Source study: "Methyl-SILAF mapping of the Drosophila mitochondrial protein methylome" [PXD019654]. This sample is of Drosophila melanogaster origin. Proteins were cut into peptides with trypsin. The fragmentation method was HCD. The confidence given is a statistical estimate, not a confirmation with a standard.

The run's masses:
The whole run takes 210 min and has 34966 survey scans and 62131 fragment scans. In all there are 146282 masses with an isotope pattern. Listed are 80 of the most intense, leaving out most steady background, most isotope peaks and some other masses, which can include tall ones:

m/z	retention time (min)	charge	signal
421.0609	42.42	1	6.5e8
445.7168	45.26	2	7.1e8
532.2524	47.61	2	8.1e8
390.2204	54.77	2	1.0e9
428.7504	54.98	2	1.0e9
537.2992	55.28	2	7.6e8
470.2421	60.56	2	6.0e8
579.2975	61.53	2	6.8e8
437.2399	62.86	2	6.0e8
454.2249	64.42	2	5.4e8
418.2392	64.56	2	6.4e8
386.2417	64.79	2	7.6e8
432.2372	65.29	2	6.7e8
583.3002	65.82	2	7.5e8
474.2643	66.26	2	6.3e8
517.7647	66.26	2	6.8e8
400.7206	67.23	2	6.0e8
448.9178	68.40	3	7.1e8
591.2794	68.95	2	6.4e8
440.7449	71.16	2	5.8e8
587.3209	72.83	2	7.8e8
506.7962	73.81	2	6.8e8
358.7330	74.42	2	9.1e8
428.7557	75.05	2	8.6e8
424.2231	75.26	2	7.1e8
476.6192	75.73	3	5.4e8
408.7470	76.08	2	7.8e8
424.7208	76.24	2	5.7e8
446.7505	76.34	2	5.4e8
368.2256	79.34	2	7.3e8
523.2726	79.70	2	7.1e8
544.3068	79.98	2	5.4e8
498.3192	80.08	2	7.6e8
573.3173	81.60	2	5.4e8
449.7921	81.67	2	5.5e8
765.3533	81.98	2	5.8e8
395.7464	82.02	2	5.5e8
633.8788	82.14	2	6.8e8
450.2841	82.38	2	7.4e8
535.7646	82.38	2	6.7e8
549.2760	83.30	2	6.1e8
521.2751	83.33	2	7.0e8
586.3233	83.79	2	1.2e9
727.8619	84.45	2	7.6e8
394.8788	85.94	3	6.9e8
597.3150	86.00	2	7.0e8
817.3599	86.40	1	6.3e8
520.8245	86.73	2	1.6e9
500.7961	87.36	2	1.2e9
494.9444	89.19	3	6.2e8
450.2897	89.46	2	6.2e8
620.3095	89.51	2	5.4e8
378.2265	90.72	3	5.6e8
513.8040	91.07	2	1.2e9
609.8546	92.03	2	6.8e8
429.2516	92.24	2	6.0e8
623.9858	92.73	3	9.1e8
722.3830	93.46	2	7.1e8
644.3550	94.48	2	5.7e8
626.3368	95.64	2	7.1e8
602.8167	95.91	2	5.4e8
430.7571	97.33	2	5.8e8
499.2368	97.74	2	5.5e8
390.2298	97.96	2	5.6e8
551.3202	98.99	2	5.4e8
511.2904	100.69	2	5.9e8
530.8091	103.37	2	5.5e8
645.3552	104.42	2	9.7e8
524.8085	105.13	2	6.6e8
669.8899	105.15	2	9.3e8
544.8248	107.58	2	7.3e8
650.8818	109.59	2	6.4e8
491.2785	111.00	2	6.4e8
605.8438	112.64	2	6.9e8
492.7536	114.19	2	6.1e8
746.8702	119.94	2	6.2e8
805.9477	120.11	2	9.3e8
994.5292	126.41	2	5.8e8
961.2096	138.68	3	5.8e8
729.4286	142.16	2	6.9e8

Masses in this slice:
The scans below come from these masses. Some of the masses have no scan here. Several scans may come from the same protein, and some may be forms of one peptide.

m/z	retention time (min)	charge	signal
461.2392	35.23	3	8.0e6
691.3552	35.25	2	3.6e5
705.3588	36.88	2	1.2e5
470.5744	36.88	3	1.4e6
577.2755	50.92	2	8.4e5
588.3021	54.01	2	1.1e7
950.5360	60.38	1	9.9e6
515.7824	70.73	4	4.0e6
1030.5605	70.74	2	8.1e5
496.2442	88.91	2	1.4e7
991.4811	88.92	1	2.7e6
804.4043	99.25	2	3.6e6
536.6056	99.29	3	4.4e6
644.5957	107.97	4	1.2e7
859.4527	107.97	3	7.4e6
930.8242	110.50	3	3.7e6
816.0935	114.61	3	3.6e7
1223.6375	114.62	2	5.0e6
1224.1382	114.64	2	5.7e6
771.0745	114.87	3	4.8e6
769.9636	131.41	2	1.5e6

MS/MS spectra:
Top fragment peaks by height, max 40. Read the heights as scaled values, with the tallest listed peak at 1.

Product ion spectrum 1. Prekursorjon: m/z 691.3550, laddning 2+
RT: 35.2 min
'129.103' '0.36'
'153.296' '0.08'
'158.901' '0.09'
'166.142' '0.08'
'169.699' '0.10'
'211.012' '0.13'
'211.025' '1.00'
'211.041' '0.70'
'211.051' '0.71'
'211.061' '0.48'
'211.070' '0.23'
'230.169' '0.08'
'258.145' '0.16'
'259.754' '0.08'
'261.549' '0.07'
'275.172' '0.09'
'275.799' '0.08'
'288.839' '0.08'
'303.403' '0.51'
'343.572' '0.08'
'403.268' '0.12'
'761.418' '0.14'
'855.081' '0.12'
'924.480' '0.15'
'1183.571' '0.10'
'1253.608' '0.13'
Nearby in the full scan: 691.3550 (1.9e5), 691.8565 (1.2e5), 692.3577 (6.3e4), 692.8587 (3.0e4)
Labelled peaks: y2 (275.172), y3 (403.268), y7 (761.418), y8 (924.480), y11 (1253.608), y1-H2O (129.103), y2-NH3 (258.145)
Assignment: KAEEYATADKQK (prob. 90%)
Protein: Heat shock 70 kDa protein cognate 5 (Hsc70-5, P29845)

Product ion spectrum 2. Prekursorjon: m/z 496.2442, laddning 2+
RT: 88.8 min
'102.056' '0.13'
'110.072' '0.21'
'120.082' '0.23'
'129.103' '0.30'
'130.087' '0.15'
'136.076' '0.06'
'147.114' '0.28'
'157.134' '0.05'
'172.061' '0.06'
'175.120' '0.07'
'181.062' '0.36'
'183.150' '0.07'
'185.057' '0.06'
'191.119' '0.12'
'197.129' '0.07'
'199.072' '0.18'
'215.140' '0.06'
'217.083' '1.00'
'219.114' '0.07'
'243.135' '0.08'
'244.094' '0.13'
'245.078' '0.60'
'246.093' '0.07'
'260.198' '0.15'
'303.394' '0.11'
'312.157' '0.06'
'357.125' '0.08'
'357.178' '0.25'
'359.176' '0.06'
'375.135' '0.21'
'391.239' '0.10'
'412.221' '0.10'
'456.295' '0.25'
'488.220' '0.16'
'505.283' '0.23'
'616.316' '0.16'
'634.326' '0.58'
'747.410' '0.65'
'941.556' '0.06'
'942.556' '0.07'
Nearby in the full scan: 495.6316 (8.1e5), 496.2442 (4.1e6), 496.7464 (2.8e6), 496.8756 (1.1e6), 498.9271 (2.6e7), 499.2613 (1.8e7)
Labelled peaks: y1 (147.114), y2 (260.198), y3 (391.239), y4 (505.283), y5 (634.326), y6 (747.410), b2 (245.078), y1-H2O (129.103), y1-NH3 (130.087), y5-H2O (616.316), a2 (217.083), int(EI-CO) (215.140), int(EI) (243.135), int(EN) (244.094), int(NM) (246.093), int(ENM-H2O) (357.125), int(IEN) (357.178), int(NMI) (359.176), int(ENM) (375.135), int(IENM) (488.220), imm(E) (102.056)
Assignment: DEIENMIK (prob. 99%)
Protein: Heat shock 70 kDa protein cognate 5 (Hsc70-5, P29845)

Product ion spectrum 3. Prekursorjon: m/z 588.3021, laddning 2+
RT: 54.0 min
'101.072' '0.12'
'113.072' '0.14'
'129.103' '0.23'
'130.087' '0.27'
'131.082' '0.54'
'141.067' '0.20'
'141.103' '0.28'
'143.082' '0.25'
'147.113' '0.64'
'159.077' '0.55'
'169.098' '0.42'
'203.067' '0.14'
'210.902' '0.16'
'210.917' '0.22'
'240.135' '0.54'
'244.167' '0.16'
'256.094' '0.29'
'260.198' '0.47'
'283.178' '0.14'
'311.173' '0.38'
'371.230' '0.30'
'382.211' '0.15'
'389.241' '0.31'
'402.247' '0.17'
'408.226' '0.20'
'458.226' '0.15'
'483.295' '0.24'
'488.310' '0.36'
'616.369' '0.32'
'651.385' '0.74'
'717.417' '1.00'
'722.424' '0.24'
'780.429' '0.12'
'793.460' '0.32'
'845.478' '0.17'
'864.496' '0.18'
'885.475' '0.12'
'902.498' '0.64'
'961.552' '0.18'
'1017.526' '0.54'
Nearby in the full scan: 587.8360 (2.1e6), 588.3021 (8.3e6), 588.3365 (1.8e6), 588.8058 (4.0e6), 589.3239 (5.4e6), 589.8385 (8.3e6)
Labelled peaks: y1 (147.113), y2 (260.198), y3 (389.241), y4 (488.310), y5 (616.369), y6 (717.417), y7 (845.478), y8 (902.498), y9 (1017.526), b2 (159.077), y1-H2O (129.103), y1-NH3 (130.087), y3-H2O (371.230), y8-NH3 (885.475), b2-H2O (141.067), b3-H2O (256.094), a2 (131.082), int(SD) (203.067), int(TQVE) (458.226), imm(Q) (101.072)
Assignment: ASDGQTQVEIK (prob. 99%)
Protein: Heat shock 70 kDa protein cognate 5 (Hsc70-5, P29845)

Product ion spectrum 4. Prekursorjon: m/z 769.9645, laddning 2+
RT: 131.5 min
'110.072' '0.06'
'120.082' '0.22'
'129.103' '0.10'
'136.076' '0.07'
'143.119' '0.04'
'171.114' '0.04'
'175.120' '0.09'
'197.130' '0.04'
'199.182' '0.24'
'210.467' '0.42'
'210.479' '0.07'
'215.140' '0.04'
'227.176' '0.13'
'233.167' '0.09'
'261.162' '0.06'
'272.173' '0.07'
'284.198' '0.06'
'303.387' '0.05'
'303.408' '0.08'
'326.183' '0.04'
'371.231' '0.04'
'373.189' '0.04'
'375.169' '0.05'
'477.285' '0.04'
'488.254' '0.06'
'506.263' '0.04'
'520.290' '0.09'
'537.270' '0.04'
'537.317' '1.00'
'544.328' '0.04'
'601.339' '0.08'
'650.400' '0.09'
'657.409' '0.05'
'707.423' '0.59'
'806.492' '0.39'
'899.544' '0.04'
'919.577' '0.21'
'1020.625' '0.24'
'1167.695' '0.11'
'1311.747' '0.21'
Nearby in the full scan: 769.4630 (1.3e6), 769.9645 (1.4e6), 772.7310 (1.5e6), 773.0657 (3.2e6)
Labelled peaks: y1 (175.120), y2 (272.173), y5 (537.317), y6 (650.400), y7 (707.423), y8 (806.492), y9 (919.577), y10 (1020.625), y11 (1167.695), y13 (1311.747), b2 (227.176), b3 (284.198), b4 (371.231), y3-NH3 (326.183), y5-NH3 (520.290), b6-H2O (601.339), a2 (199.182), int(LG-CO) (143.119), int(LG) (171.114), int(TL-H2O) (197.130), int(TL) (215.140), imm(F) (120.082)
Assignment: LLGSFTLVGIPPAPR picked at isotope +1 (prob. 99%)
Protein: Heat shock 70 kDa protein cognate 5 (Hsc70-5, P29845)

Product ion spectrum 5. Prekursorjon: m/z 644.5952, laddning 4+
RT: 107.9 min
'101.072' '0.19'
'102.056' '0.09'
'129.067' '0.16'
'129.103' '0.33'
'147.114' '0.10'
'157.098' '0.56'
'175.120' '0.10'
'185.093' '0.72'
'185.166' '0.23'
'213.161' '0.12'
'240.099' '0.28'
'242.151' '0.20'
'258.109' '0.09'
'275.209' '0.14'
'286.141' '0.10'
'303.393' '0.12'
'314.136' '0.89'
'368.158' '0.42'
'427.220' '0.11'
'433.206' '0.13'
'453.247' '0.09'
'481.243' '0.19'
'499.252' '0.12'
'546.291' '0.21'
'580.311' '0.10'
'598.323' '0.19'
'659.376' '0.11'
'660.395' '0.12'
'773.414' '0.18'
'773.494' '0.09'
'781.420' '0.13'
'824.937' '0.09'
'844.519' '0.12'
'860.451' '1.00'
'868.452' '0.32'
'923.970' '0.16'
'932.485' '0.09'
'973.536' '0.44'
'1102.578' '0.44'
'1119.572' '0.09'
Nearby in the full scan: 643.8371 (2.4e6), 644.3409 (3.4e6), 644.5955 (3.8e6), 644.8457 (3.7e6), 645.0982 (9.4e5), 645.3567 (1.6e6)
Labelled peaks: y1 (147.114), y2 (275.209), y9 (1119.572), y14²⁺ (781.420), y15²⁺ (824.937), y16²⁺ (868.452), y17²⁺ (932.485), b2 (258.109), b4 (499.252), b5 (598.323), y1-H2O (129.103), y17-NH3²⁺ (923.970), b2-H2O (240.099), b3-H2O (368.158), b4-H2O (481.243), b5-H2O (580.311), a1 (102.056), imm(Q) (101.072)
Assignment: EQQIVIQSSGGLSKDEIENMIKK picked at isotope +1 (prob. 90%)
Protein: Heat shock 70 kDa protein cognate 5 (Hsc70-5, P29845)

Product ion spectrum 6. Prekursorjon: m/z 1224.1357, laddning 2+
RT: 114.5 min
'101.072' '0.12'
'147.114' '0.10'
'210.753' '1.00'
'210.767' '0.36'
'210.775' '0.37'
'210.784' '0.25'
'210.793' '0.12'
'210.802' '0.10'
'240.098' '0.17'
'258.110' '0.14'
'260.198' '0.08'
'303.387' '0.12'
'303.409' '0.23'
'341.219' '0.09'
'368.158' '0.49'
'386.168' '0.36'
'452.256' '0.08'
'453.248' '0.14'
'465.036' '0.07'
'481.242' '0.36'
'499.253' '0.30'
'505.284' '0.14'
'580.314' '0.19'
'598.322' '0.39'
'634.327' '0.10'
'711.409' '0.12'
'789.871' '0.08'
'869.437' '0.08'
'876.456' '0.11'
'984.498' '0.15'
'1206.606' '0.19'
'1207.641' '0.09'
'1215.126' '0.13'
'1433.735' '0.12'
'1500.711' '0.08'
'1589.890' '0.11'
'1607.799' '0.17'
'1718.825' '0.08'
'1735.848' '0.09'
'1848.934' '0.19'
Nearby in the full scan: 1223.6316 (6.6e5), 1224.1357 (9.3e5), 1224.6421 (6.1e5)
Labelled peaks: y1 (147.114), y2 (260.198), y4 (505.284), y5 (634.327), y7 (876.456), y10 (1206.606), y13 (1433.735), y15 (1607.799), y16 (1735.848), y17 (1848.934), b2 (258.110), b3 (386.168), b4 (499.253), b5 (598.322), b6 (711.409), y16-NH3 (1718.825), b2-H2O (240.098), b3-H2O (368.158), b4-H2O (481.242), b5-H2O (580.314), prec-NH3²⁺ (1215.126), int(QIV) (341.219), imm(Q) (101.072)
Assignment: EQQIVIQSSGGLSKDEIENMIK picked at isotope +1 (prob. 99%)
Protein: Heat shock 70 kDa protein cognate 5 (Hsc70-5, P29845)

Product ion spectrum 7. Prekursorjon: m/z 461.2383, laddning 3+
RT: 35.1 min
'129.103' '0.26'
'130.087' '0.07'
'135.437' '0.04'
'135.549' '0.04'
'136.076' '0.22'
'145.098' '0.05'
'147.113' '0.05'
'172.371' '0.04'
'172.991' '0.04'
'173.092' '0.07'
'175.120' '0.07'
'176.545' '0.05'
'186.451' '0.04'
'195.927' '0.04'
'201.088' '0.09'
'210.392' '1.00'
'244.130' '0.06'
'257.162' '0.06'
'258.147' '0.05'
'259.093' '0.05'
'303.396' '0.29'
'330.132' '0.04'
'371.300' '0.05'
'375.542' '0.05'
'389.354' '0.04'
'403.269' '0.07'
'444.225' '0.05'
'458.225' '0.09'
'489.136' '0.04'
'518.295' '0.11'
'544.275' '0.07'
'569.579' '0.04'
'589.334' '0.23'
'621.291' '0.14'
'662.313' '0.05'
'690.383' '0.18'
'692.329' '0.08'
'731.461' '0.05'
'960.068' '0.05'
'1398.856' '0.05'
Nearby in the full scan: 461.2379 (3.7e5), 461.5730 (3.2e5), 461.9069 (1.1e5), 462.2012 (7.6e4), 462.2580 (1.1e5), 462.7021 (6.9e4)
Labelled peaks: y1 (147.113), y3 (403.269), y4 (518.295), y5 (589.334), y6 (690.383), b4 (458.225), b5 (621.291), b6 (692.329), y1-H2O (129.103), y1-NH3 (130.087), y2-H2O (257.162), y2-NH3 (258.147), int(ATA) (244.130), int(AEE) (330.132), imm(Y) (136.076)
Assignment: KAEEYATADKQK (prob. 99%)
Protein: Heat shock 70 kDa protein cognate 5 (Hsc70-5, P29845)

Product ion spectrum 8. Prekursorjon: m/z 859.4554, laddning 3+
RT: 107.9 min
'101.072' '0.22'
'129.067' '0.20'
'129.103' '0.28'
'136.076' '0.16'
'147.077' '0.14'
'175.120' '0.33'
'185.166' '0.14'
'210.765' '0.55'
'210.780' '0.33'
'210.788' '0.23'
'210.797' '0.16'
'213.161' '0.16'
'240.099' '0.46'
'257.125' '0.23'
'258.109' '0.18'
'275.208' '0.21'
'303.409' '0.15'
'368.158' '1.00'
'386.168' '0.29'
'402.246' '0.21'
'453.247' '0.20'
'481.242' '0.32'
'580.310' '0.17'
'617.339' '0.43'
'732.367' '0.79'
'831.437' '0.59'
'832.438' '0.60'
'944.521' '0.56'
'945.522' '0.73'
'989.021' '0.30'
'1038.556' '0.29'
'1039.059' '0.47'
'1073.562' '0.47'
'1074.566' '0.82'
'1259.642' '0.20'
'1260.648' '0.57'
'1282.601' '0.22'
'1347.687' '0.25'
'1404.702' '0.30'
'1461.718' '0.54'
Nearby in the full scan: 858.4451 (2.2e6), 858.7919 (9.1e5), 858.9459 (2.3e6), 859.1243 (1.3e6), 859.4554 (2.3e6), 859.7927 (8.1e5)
Labelled peaks: y2 (275.208), y18²⁺ (989.021), y19²⁺ (1038.556), b2 (258.109), b3 (386.168), y1-H2O (129.103), b2-H2O (240.099), b3-H2O (368.158), b4-H2O (481.242), b5-H2O (580.310), imm(Q) (101.072), y19²⁺ isotope (1039.059)
Assignment: EQQIVIQSSGGLSKDEIENMIKK picked at isotope +2 (prob. 55%) or another sequence or form (prob. 45%)
Protein: Heat shock 70 kDa protein cognate 5 (Hsc70-5, P29845), if the peptide is right

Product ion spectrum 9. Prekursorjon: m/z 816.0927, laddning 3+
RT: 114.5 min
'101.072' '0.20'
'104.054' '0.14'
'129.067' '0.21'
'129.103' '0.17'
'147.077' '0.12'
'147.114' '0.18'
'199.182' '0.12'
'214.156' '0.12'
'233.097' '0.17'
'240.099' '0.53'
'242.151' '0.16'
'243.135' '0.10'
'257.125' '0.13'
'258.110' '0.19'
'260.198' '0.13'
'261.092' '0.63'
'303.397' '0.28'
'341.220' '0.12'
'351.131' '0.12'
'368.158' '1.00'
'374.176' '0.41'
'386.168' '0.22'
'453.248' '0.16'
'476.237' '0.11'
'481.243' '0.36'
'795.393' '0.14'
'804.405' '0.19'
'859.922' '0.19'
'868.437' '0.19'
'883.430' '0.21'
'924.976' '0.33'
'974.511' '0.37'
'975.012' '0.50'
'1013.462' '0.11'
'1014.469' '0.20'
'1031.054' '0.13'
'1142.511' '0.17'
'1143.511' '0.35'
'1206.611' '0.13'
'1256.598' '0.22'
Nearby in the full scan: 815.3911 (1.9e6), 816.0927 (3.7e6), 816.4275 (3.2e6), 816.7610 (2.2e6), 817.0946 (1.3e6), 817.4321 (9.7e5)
Labelled peaks: y1 (147.114), y2 (260.198), y10 (1206.611), y15²⁺ (804.405), y16²⁺ (868.437), y17²⁺ (924.976), y18²⁺ (974.511), y19²⁺ (1031.054), b2 (258.110), b3 (386.168), y1-H2O (129.103), y15-H2O²⁺ (795.393), y16-NH3²⁺ (859.922), b2-H2O (240.099), b3-H2O (368.158), b4-H2O (481.243), int(QI-CO) (214.156), int(QI) (242.151), int(EI) (243.135), int(QQ) (257.125), int(QIV) (341.220), imm(Q) (101.072), imm(M) (104.054), y18²⁺ isotope (975.012)
Assignment: EQQIVIQSSGGLSKDEIENMIK (prob. 90%)
Protein: Heat shock 70 kDa protein cognate 5 (Hsc70-5, P29845)

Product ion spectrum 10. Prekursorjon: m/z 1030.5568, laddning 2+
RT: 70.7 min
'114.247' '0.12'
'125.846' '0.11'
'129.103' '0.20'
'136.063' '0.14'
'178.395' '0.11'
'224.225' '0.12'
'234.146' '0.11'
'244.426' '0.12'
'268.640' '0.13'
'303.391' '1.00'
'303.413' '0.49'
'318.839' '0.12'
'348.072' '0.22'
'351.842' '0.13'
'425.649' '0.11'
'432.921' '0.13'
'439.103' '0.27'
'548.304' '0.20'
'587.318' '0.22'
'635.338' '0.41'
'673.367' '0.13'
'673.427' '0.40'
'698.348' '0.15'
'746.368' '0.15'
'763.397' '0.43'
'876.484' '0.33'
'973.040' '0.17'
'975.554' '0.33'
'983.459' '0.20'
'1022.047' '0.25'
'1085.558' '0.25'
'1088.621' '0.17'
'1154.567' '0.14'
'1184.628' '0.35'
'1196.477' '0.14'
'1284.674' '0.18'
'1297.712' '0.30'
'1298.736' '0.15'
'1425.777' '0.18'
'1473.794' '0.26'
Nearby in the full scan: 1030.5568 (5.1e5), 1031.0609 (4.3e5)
Labelled peaks: y2 (234.146), y6 (548.304), y7 (635.338), y8 (763.397), y9 (876.484), y10 (975.554), y11 (1088.621), y14 (1473.794), y19²⁺ (973.040), b6 (587.318), b10 (1085.558), b11 (1184.628), b12 (1297.712), b13 (1425.777), y1-H2O (129.103), y8-NH3 (746.368), b7-H2O (698.348), prec-NH3²⁺ (1022.047)
Assignment: DKGTGKEQQIVIQSSGGLSK (prob. 90%)
Protein: Heat shock 70 kDa protein cognate 5 (Hsc70-5, P29845)

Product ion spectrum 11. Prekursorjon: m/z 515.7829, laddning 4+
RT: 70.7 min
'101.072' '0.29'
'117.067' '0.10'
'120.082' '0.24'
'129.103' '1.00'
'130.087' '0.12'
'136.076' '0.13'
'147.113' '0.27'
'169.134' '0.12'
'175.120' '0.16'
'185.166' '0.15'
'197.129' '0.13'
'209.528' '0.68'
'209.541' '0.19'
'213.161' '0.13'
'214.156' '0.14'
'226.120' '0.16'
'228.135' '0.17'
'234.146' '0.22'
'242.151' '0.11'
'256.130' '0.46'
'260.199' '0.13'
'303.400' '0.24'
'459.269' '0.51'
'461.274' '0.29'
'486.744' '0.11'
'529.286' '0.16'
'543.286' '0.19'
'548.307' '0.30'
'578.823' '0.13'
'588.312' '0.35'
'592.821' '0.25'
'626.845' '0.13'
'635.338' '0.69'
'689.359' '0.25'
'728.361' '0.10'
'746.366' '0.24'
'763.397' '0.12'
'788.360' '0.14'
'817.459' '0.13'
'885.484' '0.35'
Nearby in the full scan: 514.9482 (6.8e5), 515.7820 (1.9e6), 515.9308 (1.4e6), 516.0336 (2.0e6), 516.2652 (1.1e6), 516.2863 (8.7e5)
The same neutral mass as scan 10, in a different charge state and at about the same time. Recurring here: scan 10's y2, y6, y7 and y8.
Labelled peaks: y1 (147.113), y2 (234.146), y5 (461.274), y6 (548.307), y7 (635.338), y8 (763.397), b9²⁺ (486.744), b10²⁺ (543.286), b11²⁺ (592.821), y1-H2O (129.103), y1-NH3 (130.087), y8-NH3 (746.366), b2-H2O (226.120), int(GGL) (228.135), imm(Q) (101.072)
Assignment: DKGTGKEQQIVIQSSGGLSK (prob. 90%)
Protein: Heat shock 70 kDa protein cognate 5 (Hsc70-5, P29845)

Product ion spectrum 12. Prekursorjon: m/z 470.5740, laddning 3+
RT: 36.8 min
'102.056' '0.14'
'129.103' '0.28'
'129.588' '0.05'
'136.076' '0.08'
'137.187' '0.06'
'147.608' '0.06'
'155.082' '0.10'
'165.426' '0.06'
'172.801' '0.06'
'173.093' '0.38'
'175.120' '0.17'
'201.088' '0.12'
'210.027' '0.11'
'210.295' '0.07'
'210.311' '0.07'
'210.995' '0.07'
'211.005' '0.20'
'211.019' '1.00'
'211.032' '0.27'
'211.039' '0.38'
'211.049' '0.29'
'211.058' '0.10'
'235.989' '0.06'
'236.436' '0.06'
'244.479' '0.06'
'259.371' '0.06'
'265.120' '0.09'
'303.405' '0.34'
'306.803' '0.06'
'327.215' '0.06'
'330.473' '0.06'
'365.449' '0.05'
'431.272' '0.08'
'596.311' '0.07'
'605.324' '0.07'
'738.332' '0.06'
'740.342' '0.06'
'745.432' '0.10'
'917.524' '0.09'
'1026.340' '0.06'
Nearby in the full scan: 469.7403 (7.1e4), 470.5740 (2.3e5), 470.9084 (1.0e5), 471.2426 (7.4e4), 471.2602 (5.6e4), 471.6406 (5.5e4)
Labelled peaks: y1 (175.120), y3 (431.272), y6 (745.432), y8 (917.524), y10²⁺ (605.324), b2 (201.088), y10-H2O²⁺ (596.311), a2 (173.093), imm(E) (102.056), imm(Y) (136.076)
Assignment: AEEYATADKQKR (prob. 90%)
Protein: Heat shock 70 kDa protein cognate 5 (Hsc70-5, P29845)

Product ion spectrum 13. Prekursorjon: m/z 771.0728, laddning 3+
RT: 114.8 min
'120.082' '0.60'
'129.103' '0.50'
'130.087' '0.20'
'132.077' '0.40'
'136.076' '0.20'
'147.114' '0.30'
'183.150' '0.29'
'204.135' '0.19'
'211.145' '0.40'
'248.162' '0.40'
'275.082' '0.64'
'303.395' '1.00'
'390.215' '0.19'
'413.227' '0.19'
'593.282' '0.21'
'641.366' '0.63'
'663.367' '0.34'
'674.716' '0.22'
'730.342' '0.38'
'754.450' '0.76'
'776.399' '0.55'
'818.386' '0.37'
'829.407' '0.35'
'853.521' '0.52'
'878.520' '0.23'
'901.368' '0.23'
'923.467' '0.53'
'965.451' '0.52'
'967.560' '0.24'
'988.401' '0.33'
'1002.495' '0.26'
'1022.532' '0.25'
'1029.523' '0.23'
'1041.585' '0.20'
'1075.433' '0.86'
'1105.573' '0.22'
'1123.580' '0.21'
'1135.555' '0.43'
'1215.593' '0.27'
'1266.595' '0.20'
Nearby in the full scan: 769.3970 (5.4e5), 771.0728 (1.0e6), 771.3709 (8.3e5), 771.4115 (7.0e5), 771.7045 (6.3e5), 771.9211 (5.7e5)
Labelled peaks: y1 (147.114), y2 (248.162), y5 (593.282), y6 (730.342), y7 (829.407), y9 (1029.523), y11 (1215.593), b5 (641.366), b6 (754.450), b7 (853.521), b8 (967.560), y1-H2O (129.103), y1-NH3 (130.087)
Assignment: RELIEIVNQGESIVHDTETK picked at isotope +1 (prob. 98%)
Protein: Heat shock 70 kDa protein cognate 5 (Hsc70-5, P29845)

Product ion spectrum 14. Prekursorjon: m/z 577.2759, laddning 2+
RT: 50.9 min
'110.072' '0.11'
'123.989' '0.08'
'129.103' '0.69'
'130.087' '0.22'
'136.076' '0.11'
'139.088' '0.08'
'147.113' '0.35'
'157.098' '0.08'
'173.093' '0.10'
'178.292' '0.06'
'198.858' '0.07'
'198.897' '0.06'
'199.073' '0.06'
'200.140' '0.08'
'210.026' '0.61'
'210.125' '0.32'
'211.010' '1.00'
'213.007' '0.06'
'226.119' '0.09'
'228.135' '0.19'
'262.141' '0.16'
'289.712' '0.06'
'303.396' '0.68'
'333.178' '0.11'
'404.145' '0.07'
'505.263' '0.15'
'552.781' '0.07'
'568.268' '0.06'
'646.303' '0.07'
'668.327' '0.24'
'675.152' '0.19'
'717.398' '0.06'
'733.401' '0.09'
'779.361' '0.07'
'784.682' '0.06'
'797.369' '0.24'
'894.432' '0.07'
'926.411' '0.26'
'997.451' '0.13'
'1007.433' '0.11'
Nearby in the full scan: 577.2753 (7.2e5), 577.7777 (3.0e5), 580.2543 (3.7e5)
Labelled peaks: y1 (147.113), y2 (262.141), y3 (333.178), y5 (505.263), y6 (668.327), y7 (797.369), y8 (926.411), y9 (997.451), b1 (157.098), b2 (228.135), b9 (1007.433), y1-NH3 (130.087), y7-H2O (779.361), b2-H2O (210.125), a1 (129.103), a2 (200.140), prec-H2O²⁺ (568.268), int(AT) (173.093), imm(Y) (136.076)
Assignment: [Formyl]-KAEEYATADK (prob. 90%)
Protein: Heat shock 70 kDa protein cognate 5 (Hsc70-5, P29845)

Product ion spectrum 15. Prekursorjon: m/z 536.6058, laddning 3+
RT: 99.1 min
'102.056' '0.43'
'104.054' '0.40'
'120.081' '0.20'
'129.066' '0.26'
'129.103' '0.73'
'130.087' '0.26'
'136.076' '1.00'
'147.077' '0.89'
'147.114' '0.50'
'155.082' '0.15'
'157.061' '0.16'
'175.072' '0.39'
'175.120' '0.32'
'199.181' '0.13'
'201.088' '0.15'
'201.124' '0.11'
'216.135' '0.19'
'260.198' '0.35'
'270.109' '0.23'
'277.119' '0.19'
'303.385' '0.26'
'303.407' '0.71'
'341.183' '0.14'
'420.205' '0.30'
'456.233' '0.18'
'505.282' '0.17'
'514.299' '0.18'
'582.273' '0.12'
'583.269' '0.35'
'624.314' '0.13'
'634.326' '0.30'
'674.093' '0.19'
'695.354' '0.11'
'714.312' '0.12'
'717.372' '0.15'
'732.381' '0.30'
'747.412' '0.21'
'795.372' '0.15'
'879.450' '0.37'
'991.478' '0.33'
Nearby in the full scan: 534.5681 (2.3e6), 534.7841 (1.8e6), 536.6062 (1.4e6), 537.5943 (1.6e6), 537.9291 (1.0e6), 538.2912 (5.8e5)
Against scan 2, the neutral mass is about 616.32 Da heavier. Shared peaks include that scan's y1, y2, y4, y5 and y6.
Labelled peaks: y1 (147.114), y2 (260.198), y4 (505.282), y5 (634.326), y6 (747.412), y8 (991.478), y13²⁺ (717.372), b2 (175.072), y1-H2O (129.103), y1-NH3 (130.087), b2-H2O (157.061), a2 (147.077), imm(E) (102.056), imm(M) (104.054)
Assignment: SSGGLSKDEIENMIK (prob. 99%)
Protein: Heat shock 70 kDa protein cognate 5 (Hsc70-5, P29845)

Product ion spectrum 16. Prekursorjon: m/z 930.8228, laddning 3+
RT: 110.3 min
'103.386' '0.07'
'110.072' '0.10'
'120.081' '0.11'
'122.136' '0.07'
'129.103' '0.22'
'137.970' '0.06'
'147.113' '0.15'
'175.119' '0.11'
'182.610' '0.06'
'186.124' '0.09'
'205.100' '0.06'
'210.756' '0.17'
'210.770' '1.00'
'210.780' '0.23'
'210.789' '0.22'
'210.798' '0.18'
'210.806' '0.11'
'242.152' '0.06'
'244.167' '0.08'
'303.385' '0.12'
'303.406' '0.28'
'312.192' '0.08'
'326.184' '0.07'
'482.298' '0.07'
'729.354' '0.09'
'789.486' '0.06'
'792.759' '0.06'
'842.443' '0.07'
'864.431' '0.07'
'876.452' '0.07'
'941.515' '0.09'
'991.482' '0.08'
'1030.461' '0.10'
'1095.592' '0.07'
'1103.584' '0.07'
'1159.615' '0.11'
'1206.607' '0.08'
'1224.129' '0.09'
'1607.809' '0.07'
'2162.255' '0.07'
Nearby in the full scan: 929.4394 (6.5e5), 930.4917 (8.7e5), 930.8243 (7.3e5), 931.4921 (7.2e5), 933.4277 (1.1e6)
Labelled peaks: y1 (147.113), y7 (876.452), y8 (991.482), y10 (1206.607), y15 (1607.809), b7 (729.354), b8 (842.443), b9 (941.515), y1-H2O (129.103), b4-H2O (326.184)
Assignment: GTGKEQQIVIQSSGGLSKDEIENMIK picked at isotope +1 (prob. 80%) or GTGKEQQIVIQ[Deamidated]SSGGLSKDEIENMIK (prob. 10%)
Either deamidation, or the instrument picked a heavier isotope.
Protein: Heat shock 70 kDa protein cognate 5 (Hsc70-5, P29845)

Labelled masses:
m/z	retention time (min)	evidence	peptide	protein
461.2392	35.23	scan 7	KAEEYATADKQK	Hsc70-5
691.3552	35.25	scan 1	KAEEYATADKQK	Hsc70-5
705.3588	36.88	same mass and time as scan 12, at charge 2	AEEYATADKQKR	Hsc70-5
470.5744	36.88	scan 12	AEEYATADKQKR	Hsc70-5
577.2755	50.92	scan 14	[Formyl]-KAEEYATADK	Hsc70-5
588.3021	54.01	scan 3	ASDGQTQVEIK	Hsc70-5
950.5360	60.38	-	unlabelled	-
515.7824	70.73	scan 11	DKGTGKEQQIVIQSSGGLSK	Hsc70-5
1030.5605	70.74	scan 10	DKGTGKEQQIVIQSSGGLSK	Hsc70-5
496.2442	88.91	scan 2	DEIENMIK	Hsc70-5
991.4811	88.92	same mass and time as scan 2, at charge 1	DEIENMIK	Hsc70-5
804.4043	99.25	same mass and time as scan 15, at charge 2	SSGGLSKDEIENMIK	Hsc70-5
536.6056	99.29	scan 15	SSGGLSKDEIENMIK	Hsc70-5
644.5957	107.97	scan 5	EQQIVIQSSGGLSKDEIENMIKK picked at isotope +1	Hsc70-5
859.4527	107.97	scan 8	EQQIVIQSSGGLSKDEIENMIKK picked at isotope +2 (uncertain)	Hsc70-5, if the peptide is right
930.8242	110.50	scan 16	GTGKEQQIVIQSSGGLSKDEIENMIK picked at isotope +1 (uncertain)	Hsc70-5
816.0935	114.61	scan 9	EQQIVIQSSGGLSKDEIENMIK	Hsc70-5
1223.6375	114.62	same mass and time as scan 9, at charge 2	EQQIVIQSSGGLSKDEIENMIK	Hsc70-5
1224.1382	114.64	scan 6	EQQIVIQSSGGLSKDEIENMIK picked at isotope +1	Hsc70-5
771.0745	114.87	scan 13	RELIEIVNQGESIVHDTETK picked at isotope +1	Hsc70-5
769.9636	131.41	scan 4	LLGSFTLVGIPPAPR picked at isotope +1	Hsc70-5

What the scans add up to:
- Scans 1, 2, 3, 4, 5, 6, 7, 9, 10, 11, 12, 13, 14, 15 and 16: 12 peptides of Heat shock 70 kDa protein cognate 5 (Hsc70-5, P29845). These scans cover residues 475-485, 499-513 and 536-595 of its 686 residues. Scan 8 may belong here too.